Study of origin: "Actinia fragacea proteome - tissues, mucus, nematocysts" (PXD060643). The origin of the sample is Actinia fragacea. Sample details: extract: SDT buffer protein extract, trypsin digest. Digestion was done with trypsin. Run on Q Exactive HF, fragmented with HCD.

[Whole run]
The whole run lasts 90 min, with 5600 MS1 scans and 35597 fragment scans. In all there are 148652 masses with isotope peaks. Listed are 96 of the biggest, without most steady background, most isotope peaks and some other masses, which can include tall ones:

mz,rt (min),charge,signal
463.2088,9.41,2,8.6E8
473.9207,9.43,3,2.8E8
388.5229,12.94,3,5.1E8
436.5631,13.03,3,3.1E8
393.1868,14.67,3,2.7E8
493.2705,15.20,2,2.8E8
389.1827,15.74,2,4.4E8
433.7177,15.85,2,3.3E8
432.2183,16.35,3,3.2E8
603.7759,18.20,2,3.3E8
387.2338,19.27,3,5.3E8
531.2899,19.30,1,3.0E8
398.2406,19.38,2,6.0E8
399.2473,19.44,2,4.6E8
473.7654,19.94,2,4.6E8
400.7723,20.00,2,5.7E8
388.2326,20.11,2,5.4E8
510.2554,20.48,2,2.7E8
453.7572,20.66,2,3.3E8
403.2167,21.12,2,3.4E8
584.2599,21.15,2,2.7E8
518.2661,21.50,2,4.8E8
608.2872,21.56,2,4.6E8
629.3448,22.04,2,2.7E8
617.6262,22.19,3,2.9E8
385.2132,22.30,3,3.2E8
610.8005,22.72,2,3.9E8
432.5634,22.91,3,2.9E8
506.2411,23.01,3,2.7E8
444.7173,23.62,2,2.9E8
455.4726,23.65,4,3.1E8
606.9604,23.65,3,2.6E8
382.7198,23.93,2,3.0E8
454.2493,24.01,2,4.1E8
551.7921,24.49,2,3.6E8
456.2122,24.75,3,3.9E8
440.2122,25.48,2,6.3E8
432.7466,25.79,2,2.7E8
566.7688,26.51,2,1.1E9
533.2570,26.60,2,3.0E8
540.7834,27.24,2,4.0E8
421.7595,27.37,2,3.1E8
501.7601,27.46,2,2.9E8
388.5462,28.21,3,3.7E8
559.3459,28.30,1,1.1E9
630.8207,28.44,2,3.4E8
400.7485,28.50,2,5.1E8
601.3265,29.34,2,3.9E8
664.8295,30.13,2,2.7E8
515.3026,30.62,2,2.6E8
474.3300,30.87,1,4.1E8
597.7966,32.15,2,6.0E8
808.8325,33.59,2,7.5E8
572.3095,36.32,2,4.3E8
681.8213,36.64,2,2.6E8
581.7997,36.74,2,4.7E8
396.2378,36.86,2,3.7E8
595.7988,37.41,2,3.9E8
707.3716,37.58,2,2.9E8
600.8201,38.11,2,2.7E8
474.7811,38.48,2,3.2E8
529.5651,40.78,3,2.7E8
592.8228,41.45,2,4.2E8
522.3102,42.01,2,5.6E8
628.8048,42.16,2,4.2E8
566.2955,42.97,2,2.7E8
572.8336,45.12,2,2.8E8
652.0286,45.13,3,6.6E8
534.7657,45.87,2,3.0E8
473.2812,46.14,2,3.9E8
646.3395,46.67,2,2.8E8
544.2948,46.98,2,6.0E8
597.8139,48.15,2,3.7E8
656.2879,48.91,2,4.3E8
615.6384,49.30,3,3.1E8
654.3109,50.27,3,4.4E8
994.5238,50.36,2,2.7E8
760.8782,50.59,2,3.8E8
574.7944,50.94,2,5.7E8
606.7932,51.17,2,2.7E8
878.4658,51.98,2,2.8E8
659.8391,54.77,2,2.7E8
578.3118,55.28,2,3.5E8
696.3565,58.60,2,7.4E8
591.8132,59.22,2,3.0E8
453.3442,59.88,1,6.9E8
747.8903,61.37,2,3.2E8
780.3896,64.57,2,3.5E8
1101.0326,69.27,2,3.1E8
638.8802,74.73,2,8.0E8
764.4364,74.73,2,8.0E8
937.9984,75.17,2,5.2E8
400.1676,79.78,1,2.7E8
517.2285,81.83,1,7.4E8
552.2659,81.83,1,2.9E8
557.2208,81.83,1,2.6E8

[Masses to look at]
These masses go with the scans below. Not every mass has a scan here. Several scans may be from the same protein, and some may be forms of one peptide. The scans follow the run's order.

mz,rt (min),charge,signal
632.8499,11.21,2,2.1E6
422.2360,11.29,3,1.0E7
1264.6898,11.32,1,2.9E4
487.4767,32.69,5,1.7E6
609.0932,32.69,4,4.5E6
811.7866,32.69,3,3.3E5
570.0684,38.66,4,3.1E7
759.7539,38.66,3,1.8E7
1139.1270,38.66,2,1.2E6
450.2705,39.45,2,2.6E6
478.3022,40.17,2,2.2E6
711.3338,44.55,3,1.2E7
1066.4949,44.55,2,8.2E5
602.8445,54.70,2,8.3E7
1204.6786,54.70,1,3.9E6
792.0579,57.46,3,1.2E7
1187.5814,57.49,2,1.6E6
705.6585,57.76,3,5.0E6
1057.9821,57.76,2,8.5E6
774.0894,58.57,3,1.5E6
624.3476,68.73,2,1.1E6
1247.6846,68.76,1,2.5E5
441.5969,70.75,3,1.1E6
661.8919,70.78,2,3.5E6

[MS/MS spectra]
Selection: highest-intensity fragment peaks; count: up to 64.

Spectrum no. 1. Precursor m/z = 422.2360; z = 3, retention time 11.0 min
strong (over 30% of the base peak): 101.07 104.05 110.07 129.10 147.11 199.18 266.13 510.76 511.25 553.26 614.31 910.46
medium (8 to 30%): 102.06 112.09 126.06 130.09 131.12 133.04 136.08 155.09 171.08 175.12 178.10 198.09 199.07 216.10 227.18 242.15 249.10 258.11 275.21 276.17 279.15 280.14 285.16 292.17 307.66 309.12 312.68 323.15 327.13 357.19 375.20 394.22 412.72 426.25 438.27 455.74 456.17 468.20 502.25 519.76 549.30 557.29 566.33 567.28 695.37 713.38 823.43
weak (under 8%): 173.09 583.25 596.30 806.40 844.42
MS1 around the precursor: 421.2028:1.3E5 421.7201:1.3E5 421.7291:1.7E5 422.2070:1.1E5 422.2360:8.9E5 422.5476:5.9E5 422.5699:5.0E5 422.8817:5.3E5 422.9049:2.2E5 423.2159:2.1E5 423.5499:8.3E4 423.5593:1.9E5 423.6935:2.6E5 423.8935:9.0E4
Top candidate: LLQSQEQYKK
Assignment confidence: almost certain
Protein: Spectrin alpha chain, non-erythrocytic 1-like (LOC116308157, A0A6P8J9G7, Actinia tenebrosa)
Marked peaks:
mz,ion
129.10,y1-H2O
199.18,a2
511.25,y8-NH3 2+
510.76,y8-H2O 2+
147.11,y1
910.46,y7
101.07,imm(Q)
130.09,y1-NH3
695.37,y5
136.08,imm(Y)
275.21,y2
438.27,y3
102.06,imm(E)
566.33,y4
227.18,b2
455.74,y7 2+
549.30,y4-NH3
823.43,y6
519.76,y8 2+
806.40,y6-NH3

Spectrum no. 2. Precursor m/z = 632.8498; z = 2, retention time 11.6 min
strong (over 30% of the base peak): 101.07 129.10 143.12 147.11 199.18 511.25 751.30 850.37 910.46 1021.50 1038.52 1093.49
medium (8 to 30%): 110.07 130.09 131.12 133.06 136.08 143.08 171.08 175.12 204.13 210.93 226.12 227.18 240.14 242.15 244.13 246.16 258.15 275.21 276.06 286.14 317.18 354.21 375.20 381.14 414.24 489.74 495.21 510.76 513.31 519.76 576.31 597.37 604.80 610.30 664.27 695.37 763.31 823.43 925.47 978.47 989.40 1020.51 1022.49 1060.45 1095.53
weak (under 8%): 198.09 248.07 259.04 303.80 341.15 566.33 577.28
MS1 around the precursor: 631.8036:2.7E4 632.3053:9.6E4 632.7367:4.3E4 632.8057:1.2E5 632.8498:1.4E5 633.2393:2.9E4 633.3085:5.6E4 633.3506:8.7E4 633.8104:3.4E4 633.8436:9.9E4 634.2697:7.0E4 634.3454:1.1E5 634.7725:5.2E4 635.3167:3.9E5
The same neutral mass as scan 1, in a different charge state. Shared peaks include that scan's b2, y1, y2, y4, y5, y6, y7 and y8 2+.
Top candidate: LLQSQEQYKK
Assignment confidence: almost certain
Protein: Spectrin alpha chain, non-erythrocytic 1-like (LOC116308157, A0A6P8J9G7, Actinia tenebrosa)
Marked peaks:
mz,ion
129.10,y1-H2O
199.18,a2
910.46,y7
1038.52,y8
147.11,y1
511.25,y8-NH3 2+
101.07,imm(Q)
1021.50,y8-NH3
227.18,b2
510.76,y8-H2O 2+
519.76,y8 2+
130.09,y1-NH3
136.08,imm(Y)
576.31,y9 2+
275.21,y2
695.37,y5
1020.51,y8-H2O
823.43,y6
566.33,y4

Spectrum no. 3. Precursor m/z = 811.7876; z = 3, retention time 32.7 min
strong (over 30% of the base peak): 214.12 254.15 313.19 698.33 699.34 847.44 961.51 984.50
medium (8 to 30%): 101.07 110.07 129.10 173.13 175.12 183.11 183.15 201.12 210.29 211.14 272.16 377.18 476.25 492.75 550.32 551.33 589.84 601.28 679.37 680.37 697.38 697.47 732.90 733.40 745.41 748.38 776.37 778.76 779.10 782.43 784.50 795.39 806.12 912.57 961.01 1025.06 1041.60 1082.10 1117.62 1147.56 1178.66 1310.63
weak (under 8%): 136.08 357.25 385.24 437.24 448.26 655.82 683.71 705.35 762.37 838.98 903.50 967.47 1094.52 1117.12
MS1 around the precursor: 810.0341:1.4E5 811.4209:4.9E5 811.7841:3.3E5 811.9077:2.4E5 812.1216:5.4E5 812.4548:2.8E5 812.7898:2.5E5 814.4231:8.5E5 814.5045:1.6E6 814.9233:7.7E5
Top candidate: VTALKDELVASQHEQSPAIIKR
Assignment confidence: almost certain
Protein: Spectrin alpha chain, non-erythrocytic 1-like (LOC116308157, A0A6P8J9G7, Actinia tenebrosa)
Marked peaks:
mz,ion
961.51,y17 2+ isotope
254.15,b3-H2O
1025.06,y18 2+
110.07,imm(H)
961.01,y17 2+
175.12,y1
1041.60,y9
912.57,y8
779.10,y21 3+ isotope
272.16,b3
784.50,y7
589.84,y10 2+
697.47,y6
733.40,y13 2+ isotope
1117.62,y20 2+ isotope
782.43,y14 2+
806.12,parent-NH3 3+
101.07,imm(Q)
183.11,b2-H2O
173.13,a2
201.12,b2
697.38,y12 2+
1178.66,y10
732.90,y13 2+
778.76,y21 3+
903.50,y16 2+
357.25,a4
385.24,b4
1117.12,y20 2+
838.98,y15 2+

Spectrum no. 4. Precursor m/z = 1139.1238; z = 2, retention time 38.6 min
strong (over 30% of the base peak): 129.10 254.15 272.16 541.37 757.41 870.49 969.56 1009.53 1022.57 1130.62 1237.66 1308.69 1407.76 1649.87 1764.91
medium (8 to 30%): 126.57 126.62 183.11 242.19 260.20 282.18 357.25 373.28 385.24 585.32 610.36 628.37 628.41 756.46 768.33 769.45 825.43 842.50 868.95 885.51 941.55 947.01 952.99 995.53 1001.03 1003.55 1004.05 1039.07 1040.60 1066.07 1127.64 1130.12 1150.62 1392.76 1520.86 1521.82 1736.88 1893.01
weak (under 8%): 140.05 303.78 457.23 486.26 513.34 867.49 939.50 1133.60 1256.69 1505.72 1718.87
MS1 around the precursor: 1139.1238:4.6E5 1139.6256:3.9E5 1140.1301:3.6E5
Relative to scan 3, this peptide measures about 156.11 Da lighter. The peaks in common include that scan's b3 and b4. Shifted by that mass: that scan's y6 to 541.37 (y5 here), y7 to 628.41 (y6 here), y8 to 756.46 (y7 here), y9 to 885.51 (y8 here), y10 to 1022.57 (y9 here).
Top candidate: VTALKDELVASQHEQSPAIIK
Assignment confidence: almost certain
Protein: Spectrin alpha chain, non-erythrocytic 1-like (LOC116308157, A0A6P8J9G7, Actinia tenebrosa)
Marked peaks:
mz,ion
1308.69,y12
1237.66,y11
541.37,y5
1407.76,y13
1130.62,parent-NH3 2+
254.15,b3-H2O
1764.91,y16
1009.53,b19 2+
870.49,b8
129.10,y1-H2O
272.16,b3
1022.57,y9
969.56,b9
757.41,b7
1649.87,b15
1130.12,parent-H2O 2+
952.99,b18 2+
1066.07,b20 2+
628.37,b6
1039.07,y19 2+
1520.86,y14
385.24,b4
1040.60,b10
628.41,y6
947.01,y17 2+
357.25,a4
1736.88,b16
1893.01,y17
885.51,y8
1004.05,y18 2+ isotope
242.19,y2-H2O
373.28,y3
756.46,y7
1150.62,y10
868.95,b16 2+
1001.03,b19-NH3 2+
260.20,y2
282.18,internal-PAI
1392.76,b13
183.11,b2-H2O
842.50,a8
1003.55,y18 2+
1127.64,b11
610.36,b6-H2O
825.43,b15 2+
1133.60,y10-NH3
513.34,b5
867.49,y8-H2O
457.23,internal-DELV
486.26,internal-LKDE
1718.87,b16-H2O

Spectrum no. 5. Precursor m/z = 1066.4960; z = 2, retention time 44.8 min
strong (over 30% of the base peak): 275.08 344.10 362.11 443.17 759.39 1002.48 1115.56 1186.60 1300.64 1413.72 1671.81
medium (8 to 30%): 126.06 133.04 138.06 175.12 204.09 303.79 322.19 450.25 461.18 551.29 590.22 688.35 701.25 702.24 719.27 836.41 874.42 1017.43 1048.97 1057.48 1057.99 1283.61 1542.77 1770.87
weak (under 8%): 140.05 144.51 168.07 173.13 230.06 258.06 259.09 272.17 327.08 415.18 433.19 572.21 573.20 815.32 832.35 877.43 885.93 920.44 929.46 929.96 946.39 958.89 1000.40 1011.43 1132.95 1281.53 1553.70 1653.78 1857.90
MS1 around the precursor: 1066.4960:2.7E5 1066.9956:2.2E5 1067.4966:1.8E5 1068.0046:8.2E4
Top candidate: C(cam)NSVEEINALQDAHTQFR
Assignment confidence: almost certain
Protein: Spectrin alpha chain, non-erythrocytic 1-like (LOC116308157, A0A6P8J9G7, Actinia tenebrosa)
Marked peaks:
mz,ion
1300.64,y11
759.39,y6
1115.56,y9
1671.81,y14
1186.60,y10
1002.48,y8
362.11,b3
1413.72,y12
275.08,b2
344.10,b3-H2O
443.17,b4-H2O
874.42,y7
688.35,y5
551.29,y4
1542.77,y13
1057.99,parent-NH3 2+
450.25,y3
175.12,y1
719.27,b6
133.04,a1
1283.61,y11-NH3
322.19,y2
1057.48,parent-H2O 2+
590.22,b5
1770.87,y15
461.18,b4
702.24,b6-NH3
836.41,y14 2+
1017.43,b9
701.25,b6-H2O
929.96,y16 2+ isotope
259.09,internal-EE
815.32,b7-NH3
573.20,b5-NH3
832.35,b7
572.21,b5-H2O
433.19,a4
877.43,y15-NH3 2+
929.46,y16 2+
1000.40,b9-NH3
1857.90,y16
946.39,b8
885.93,y15 2+
258.06,b2-NH3

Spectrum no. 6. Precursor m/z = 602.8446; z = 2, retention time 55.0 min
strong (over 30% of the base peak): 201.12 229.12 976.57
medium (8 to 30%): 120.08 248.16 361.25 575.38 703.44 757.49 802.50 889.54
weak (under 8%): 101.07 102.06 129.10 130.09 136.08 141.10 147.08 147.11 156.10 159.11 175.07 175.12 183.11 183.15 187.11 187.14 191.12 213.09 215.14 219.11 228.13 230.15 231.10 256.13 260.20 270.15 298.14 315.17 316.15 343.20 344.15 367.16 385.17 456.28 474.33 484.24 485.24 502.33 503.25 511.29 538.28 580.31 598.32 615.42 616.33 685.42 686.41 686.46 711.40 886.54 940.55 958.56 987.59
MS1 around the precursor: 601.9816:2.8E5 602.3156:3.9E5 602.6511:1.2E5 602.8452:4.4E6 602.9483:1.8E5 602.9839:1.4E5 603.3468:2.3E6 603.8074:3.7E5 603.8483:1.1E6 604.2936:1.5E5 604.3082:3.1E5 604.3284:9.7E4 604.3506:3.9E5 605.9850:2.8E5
Top candidate: DLSSVQTLITK
Assignment confidence: almost certain
Protein: Spectrin alpha chain, non-erythrocytic 1-like (LOC116308157, A0A6P8J9G7, Actinia tenebrosa)
Marked peaks:
mz,ion
201.12,a2
976.57,y9
229.12,b2
703.44,y6
889.54,y8
248.16,y2
575.38,y5
802.50,y7
361.25,y3
147.11,y1
298.14,b3-H2O
316.15,b3
129.10,y1-H2O
474.33,y4
686.41,y6-NH3
385.17,b4-H2O
685.42,y6-H2O
958.56,y9-H2O
130.09,y1-NH3
228.13,internal-VQ
215.14,internal-TL
175.07,internal-SS
343.20,internal-QTL
101.07,imm(Q)
230.15,y2-H2O
187.14,internal-TL-CO
159.11,internal-SV-CO
147.08,internal-SS-CO
187.11,internal-SV
484.24,b5-H2O
456.28,internal-QTLI
315.17,internal-SVQ

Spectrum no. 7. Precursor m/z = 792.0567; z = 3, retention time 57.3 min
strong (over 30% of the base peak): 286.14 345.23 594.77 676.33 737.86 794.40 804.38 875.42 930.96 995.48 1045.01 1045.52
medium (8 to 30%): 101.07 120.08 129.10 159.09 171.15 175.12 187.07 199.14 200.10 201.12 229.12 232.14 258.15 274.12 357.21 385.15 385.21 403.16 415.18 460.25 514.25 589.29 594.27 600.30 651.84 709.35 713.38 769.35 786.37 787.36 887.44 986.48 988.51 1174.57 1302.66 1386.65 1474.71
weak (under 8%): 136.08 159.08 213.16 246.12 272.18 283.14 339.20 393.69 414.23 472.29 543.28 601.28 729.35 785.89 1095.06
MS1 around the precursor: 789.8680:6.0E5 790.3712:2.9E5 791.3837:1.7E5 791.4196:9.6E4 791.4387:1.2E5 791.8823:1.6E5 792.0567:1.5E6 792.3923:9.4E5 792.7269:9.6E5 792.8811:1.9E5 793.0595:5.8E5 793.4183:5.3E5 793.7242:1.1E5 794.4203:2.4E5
Top candidate: ADVVESWIGDKEGIAQSEDIGR
Assignment confidence: almost certain
Protein: Spectrin alpha chain, non-erythrocytic 1-like (LOC116308157, A0A6P8J9G7, Actinia tenebrosa)
Marked peaks:
mz,ion
286.14,b3
875.42,y8
1045.52,y10
676.33,y6
930.96,y17 2+
995.48,y18 2+
345.23,y3
737.86,y14 2+
794.40,y15 2+
804.38,y7
1045.01,y19 2+
1474.71,y14
1174.57,y11
887.44,y16 2+
986.48,y18-H2O 2+
187.07,b2
385.21,b4
232.14,y2
460.25,y4
787.36,b7
258.15,a3
1386.65,b13
159.09,imm(W)
589.29,y5
274.12,internal-SW
229.12,internal-VE
175.12,y1
651.84,y12 2+
171.15,internal-VV-CO
357.21,a4
199.14,internal-VV
786.37,parent-NH3 3+
403.16,internal-ESW
769.35,b7-H2O
385.15,internal-ESW-H2O
1302.66,y12
709.35,y13 2+
988.51,y9
201.12,internal-VE-CO
101.07,imm(Q)
415.18,internal-EDIG
514.25,b5
200.10,internal-AQ
785.89,b15 2+
729.35,y14-NH3 2+
393.69,y7-H2O 2+
601.28,b6
159.08,a2
414.23,internal-IGDK
246.12,internal-SW-CO

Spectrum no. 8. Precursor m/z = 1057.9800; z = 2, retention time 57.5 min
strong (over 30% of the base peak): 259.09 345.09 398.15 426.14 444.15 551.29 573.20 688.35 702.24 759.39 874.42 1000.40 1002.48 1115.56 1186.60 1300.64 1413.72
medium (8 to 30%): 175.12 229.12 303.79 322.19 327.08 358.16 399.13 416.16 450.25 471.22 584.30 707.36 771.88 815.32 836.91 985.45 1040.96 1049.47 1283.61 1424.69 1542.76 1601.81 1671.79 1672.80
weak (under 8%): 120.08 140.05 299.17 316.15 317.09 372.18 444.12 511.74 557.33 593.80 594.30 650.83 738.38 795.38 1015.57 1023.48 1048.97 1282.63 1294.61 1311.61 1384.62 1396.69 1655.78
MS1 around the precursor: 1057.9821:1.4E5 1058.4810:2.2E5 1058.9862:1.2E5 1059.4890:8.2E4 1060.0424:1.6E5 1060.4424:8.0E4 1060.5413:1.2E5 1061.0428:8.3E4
Relative to scan 5, the neutral mass is about 17.03 Da lighter. Shared peaks include scan 5's y6, y7, y8, y9, y10, y11, y12 and y13. Shifted by that mass: scan 5's b3 to 345.09, b4 to 444.15, b5 to 573.20, b6 to 702.24, b7 to 815.32.
Top candidate: C(cam)N(-nh3)SVEEINALQDAHTQFR
Assignment confidence: more likely than not
Protein: Spectrin alpha chain, non-erythrocytic 1-like (LOC116308157, A0A6P8J9G7, Actinia tenebrosa), if the peptide is right
Marked peaks:
mz,ion
1300.64,y11
444.15,b4
426.14,b4-H2O
1002.48,y8
759.39,y6
573.20,b5
1115.56,y9
1186.60,y10
702.24,b6
259.09,internal-EE
551.29,y4
688.35,y5
345.09,b3
874.42,y7
1000.40,b9
1413.72,y12
416.16,a4
1049.47,parent-NH3 2+
175.12,y1
1542.76,y13
450.25,y3
322.19,y2
1283.61,y11-NH3
229.12,internal-VE
358.16,internal-VEE
327.08,b3-H2O
771.88,y13 2+
985.45,y8-NH3
815.32,b7
707.36,y12 2+
120.08,imm(F)
299.17,internal-INA
316.15,internal-SVE
1048.97,parent-H2O 2+
650.83,y11 2+
317.09,a3
1282.63,y11-H2O
372.18,internal-EEI
1396.69,y12-NH3
594.30,y10 2+ isotope
593.80,y10 2+

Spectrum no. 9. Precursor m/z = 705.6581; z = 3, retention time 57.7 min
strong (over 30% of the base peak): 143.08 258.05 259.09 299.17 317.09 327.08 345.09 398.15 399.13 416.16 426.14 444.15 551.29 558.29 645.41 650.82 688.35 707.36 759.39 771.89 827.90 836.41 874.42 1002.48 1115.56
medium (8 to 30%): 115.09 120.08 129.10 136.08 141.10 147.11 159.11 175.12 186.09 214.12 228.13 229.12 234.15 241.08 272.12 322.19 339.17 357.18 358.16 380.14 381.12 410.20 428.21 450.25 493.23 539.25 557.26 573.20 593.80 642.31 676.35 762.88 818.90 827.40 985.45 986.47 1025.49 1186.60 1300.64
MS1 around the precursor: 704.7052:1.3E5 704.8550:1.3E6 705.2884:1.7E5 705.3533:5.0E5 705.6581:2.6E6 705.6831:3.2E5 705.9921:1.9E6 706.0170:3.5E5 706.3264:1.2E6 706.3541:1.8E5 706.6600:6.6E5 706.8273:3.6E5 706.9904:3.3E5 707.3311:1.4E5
Relative to scan 5, the neutral mass is about 17.02 Da lighter. Shared peaks include scan 5's y5, y6, y7, y8, y9, y10, y11 and y14 2+. Moved by the same mass: scan 5's b2 to 258.05, b3 to 345.09, b4 to 444.15, b5 to 573.20.
Top candidate: C(pyrocam)NSVEEINALQDAHTQFR
Assignment confidence: more likely than not
Protein: Spectrin alpha chain, non-erythrocytic 1-like (LOC116308157, A0A6P8J9G7, Actinia tenebrosa), if the peptide is right
Marked peaks:
mz,ion
1002.48,y8
345.09,b3
874.42,y7
426.14,b4-H2O
327.08,b3-H2O
1115.56,y9
650.82,y11 2+
759.39,y6
259.09,internal-EE
688.35,y5
836.41,y14 2+
707.36,y12 2+
416.16,a4
551.29,y4
299.17,internal-INA
444.15,b4
317.09,a3
771.89,y13 2+
827.90,y14-NH3 2+
558.29,y9 2+
258.05,b2
1300.64,y11
1186.60,y10
827.40,y14-H2O 2+
593.80,y10 2+
228.13,internal-IN
186.09,internal-NA
450.25,y3
175.12,y1
229.12,internal-VE
762.88,y13-H2O 2+
322.19,y2
985.45,y8-NH3
642.31,y11-NH3 2+
428.21,internal-EINA
573.20,b5
357.18,internal-EIN
339.17,internal-EIN-H2O
241.08,internal-EE-H2O
120.08,imm(F)
493.23,y8-NH3 2+
358.16,internal-VEE

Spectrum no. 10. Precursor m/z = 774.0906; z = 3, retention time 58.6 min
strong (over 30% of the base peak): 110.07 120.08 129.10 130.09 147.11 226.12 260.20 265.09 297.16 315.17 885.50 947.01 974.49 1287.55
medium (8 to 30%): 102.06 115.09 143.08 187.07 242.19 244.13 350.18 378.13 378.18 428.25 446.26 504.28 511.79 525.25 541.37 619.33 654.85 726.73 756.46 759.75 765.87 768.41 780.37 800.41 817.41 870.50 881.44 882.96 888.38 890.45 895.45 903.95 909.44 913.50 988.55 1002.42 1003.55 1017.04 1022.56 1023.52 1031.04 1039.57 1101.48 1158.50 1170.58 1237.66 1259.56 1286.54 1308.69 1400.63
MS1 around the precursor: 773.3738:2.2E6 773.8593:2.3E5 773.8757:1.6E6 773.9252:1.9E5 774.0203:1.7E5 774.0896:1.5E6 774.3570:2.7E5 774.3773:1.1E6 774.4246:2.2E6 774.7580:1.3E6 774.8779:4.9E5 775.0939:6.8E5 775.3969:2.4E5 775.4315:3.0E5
Relative to scan 4, this peptide measures about 43.02 Da heavier. Shared peaks include scan 4's y5, y7, y8, y9, y11, y12, y17 2+ and y18 2+. Shifted by that mass, divided by the ion's charge: that scan's b4 to 428.25, b7 to 800.41, b8 to 913.50, b16 2+ to 890.45, b18 2+ to 974.49.
Top candidate: (carb)-VTALKDELVASQHEQSPAIIK
Assignment confidence: highly likely
Protein: Spectrin alpha chain, non-erythrocytic 1-like (LOC116308157, A0A6P8J9G7, Actinia tenebrosa)
Marked peaks:
mz,ion
260.20,y2
147.11,y1
129.10,y1-H2O
315.17,b3
297.16,b3-H2O
130.09,y1-NH3
947.01,y17 2+
226.12,b2-H2O
974.49,b18 2+
885.50,y8
110.07,imm(H)
1022.56,y9
244.13,b2
882.96,y16 2+
726.73,y20 3+
143.08,b1
115.09,a1
511.79,y9 2+
242.19,y2-H2O
890.45,b16 2+
768.41,parent-NH3 3+
541.37,y5
1003.55,y18 2+
1237.66,y11
654.85,y12 2+
619.33,y11 2+
800.41,b7
428.25,b4
102.06,imm(E)
881.44,b16-H2O 2+
756.46,y7
913.50,b8
1308.69,y12
1031.04,b19 2+

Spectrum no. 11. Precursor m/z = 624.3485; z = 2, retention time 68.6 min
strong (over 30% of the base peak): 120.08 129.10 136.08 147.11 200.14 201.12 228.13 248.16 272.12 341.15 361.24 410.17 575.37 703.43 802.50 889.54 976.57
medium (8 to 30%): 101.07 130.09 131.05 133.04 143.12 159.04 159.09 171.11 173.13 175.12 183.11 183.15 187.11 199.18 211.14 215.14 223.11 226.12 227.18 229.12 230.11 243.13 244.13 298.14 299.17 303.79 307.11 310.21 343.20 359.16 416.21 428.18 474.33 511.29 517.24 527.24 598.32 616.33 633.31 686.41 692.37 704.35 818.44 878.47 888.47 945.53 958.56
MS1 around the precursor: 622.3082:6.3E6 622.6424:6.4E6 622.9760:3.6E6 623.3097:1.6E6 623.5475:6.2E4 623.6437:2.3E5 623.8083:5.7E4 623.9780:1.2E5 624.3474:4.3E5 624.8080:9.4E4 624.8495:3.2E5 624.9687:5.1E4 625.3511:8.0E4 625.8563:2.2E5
Relative to scan 6, this peptide measures about 43.01 Da heavier. Recurring here: scan 6's y2, y3, y4, y5, y6, y7, y8 and y9. Shifted by that mass: scan 6's b2 to 272.12, b3 to 359.16.
Top candidate: (carb)-DLSSVQTLITK
Assignment confidence: highly likely
Protein: Spectrin alpha chain, non-erythrocytic 1-like (LOC116308157, A0A6P8J9G7, Actinia tenebrosa)
Marked peaks:
mz,ion
272.12,b2
976.57,y9
248.16,y2
201.12,internal-LS
703.43,y6
889.54,y8
200.14,internal-VQ-CO
802.50,y7
147.11,y1
361.24,y3
575.37,y5
341.15,b3-H2O
129.10,y1-H2O
228.13,internal-VQ
428.18,b4-H2O
159.04,b1
527.24,b5-H2O
215.14,internal-TL
359.16,b3
474.33,y4
244.13,a2
130.09,y1-NH3
131.05,a1
416.21,internal-SVQT
686.41,y6-NH3
173.13,internal-LS-CO
199.18,internal-LI-CO
958.56,y9-H2O
183.11,internal-LS-H2O
227.18,internal-LI
230.11,internal-QT
187.11,internal-SV
101.07,imm(Q)
343.20,internal-QTL

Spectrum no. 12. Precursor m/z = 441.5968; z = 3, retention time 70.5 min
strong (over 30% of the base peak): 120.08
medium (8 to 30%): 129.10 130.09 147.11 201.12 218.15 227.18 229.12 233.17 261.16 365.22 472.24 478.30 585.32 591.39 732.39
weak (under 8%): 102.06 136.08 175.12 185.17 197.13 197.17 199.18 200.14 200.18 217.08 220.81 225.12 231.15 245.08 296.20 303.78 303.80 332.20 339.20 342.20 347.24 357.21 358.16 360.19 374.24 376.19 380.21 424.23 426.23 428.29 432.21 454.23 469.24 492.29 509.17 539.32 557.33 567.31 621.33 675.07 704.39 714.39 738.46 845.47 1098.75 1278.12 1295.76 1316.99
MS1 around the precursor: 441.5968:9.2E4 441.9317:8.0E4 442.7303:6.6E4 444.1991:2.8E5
Top candidate: KVEDLFLLFAK
Assignment confidence: almost certain
Protein: Spectrin alpha chain, non-erythrocytic 1-like (LOC116308157, A0A6P8J9G7, Actinia tenebrosa)
Marked peaks:
mz,ion
120.08,imm(F)
365.22,y3
229.12,internal-VE
478.30,y4
218.15,y2
129.10,y1-H2O
591.39,y5
585.32,b5
147.11,y1
472.24,b4
732.39,b6
233.17,internal-LF-CO
201.12,y2-NH3
261.16,internal-LF
130.09,y1-NH3
227.18,internal-LL
358.16,internal-EDL
200.14,y2-H2O
199.18,internal-LL-CO
704.39,a6
357.21,b3
374.24,internal-LFL
557.33,a5
567.31,b5-H2O
738.46,y6
296.20,y5 2+
217.08,internal-ED-CO
200.18,a2
102.06,imm(E)
245.08,internal-ED
714.39,b6-H2O
332.20,internal-LFA
454.23,b4-H2O
845.47,b7
376.19,internal-DLF
339.20,b3-H2O

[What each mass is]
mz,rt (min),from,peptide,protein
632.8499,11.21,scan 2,LLQSQEQYKK,"Spectrin alpha chain, non-erythrocytic 1-like (A0A6P8J9G7)"
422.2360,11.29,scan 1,LLQSQEQYKK,"Spectrin alpha chain, non-erythrocytic 1-like (A0A6P8J9G7)"
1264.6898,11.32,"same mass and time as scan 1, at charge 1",LLQSQEQYKK,"Spectrin alpha chain, non-erythrocytic 1-like (A0A6P8J9G7)"
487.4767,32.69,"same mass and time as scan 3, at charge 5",VTALKDELVASQHEQSPAIIKR,"Spectrin alpha chain, non-erythrocytic 1-like (A0A6P8J9G7)"
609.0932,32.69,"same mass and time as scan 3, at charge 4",VTALKDELVASQHEQSPAIIKR,"Spectrin alpha chain, non-erythrocytic 1-like (A0A6P8J9G7)"
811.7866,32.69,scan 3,VTALKDELVASQHEQSPAIIKR,"Spectrin alpha chain, non-erythrocytic 1-like (A0A6P8J9G7)"
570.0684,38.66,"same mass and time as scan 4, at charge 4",VTALKDELVASQHEQSPAIIK,"Spectrin alpha chain, non-erythrocytic 1-like (A0A6P8J9G7)"
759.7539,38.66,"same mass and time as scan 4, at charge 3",VTALKDELVASQHEQSPAIIK,"Spectrin alpha chain, non-erythrocytic 1-like (A0A6P8J9G7)"
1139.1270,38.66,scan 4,VTALKDELVASQHEQSPAIIK,"Spectrin alpha chain, non-erythrocytic 1-like (A0A6P8J9G7)"
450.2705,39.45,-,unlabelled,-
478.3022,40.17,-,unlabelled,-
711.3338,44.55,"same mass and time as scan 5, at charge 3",C(cam)NSVEEINALQDAHTQFR,"Spectrin alpha chain, non-erythrocytic 1-like (A0A6P8J9G7)"
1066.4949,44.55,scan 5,C(cam)NSVEEINALQDAHTQFR,"Spectrin alpha chain, non-erythrocytic 1-like (A0A6P8J9G7)"
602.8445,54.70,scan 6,DLSSVQTLITK,"Spectrin alpha chain, non-erythrocytic 1-like (A0A6P8J9G7)"
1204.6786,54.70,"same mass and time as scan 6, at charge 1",DLSSVQTLITK,"Spectrin alpha chain, non-erythrocytic 1-like (A0A6P8J9G7)"
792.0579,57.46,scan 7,ADVVESWIGDKEGIAQSEDIGR,"Spectrin alpha chain, non-erythrocytic 1-like (A0A6P8J9G7)"
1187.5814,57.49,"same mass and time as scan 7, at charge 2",ADVVESWIGDKEGIAQSEDIGR,"Spectrin alpha chain, non-erythrocytic 1-like (A0A6P8J9G7)"
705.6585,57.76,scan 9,C(pyrocam)NSVEEINALQDAHTQFR (uncertain),"Spectrin alpha chain, non-erythrocytic 1-like (A0A6P8J9G7), if the peptide is right"
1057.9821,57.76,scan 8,C(cam)N(-nh3)SVEEINALQDAHTQFR (uncertain),"Spectrin alpha chain, non-erythrocytic 1-like (A0A6P8J9G7), if the peptide is right"
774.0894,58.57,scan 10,(carb)-VTALKDELVASQHEQSPAIIK,"Spectrin alpha chain, non-erythrocytic 1-like (A0A6P8J9G7)"
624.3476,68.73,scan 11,(carb)-DLSSVQTLITK,"Spectrin alpha chain, non-erythrocytic 1-like (A0A6P8J9G7)"
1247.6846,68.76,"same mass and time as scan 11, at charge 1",(carb)-DLSSVQTLITK,"Spectrin alpha chain, non-erythrocytic 1-like (A0A6P8J9G7)"
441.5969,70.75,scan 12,KVEDLFLLFAK,"Spectrin alpha chain, non-erythrocytic 1-like (A0A6P8J9G7)"
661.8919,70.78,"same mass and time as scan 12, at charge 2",KVEDLFLLFAK,"Spectrin alpha chain, non-erythrocytic 1-like (A0A6P8J9G7)"

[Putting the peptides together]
- Scans 1, 2, 3, 4, 5, 6, 7, 10, 11 and 12: 7 peptides of Spectrin alpha chain, non-erythrocytic 1-like (LOC116308157, A0A6P8J9G7, Actinia tenebrosa). These scans cover residues 1931-1963, 1982-2003, 2025-2044 and 2066-2083 of its 2414 residues. Scans 8 and 9 may belong here too.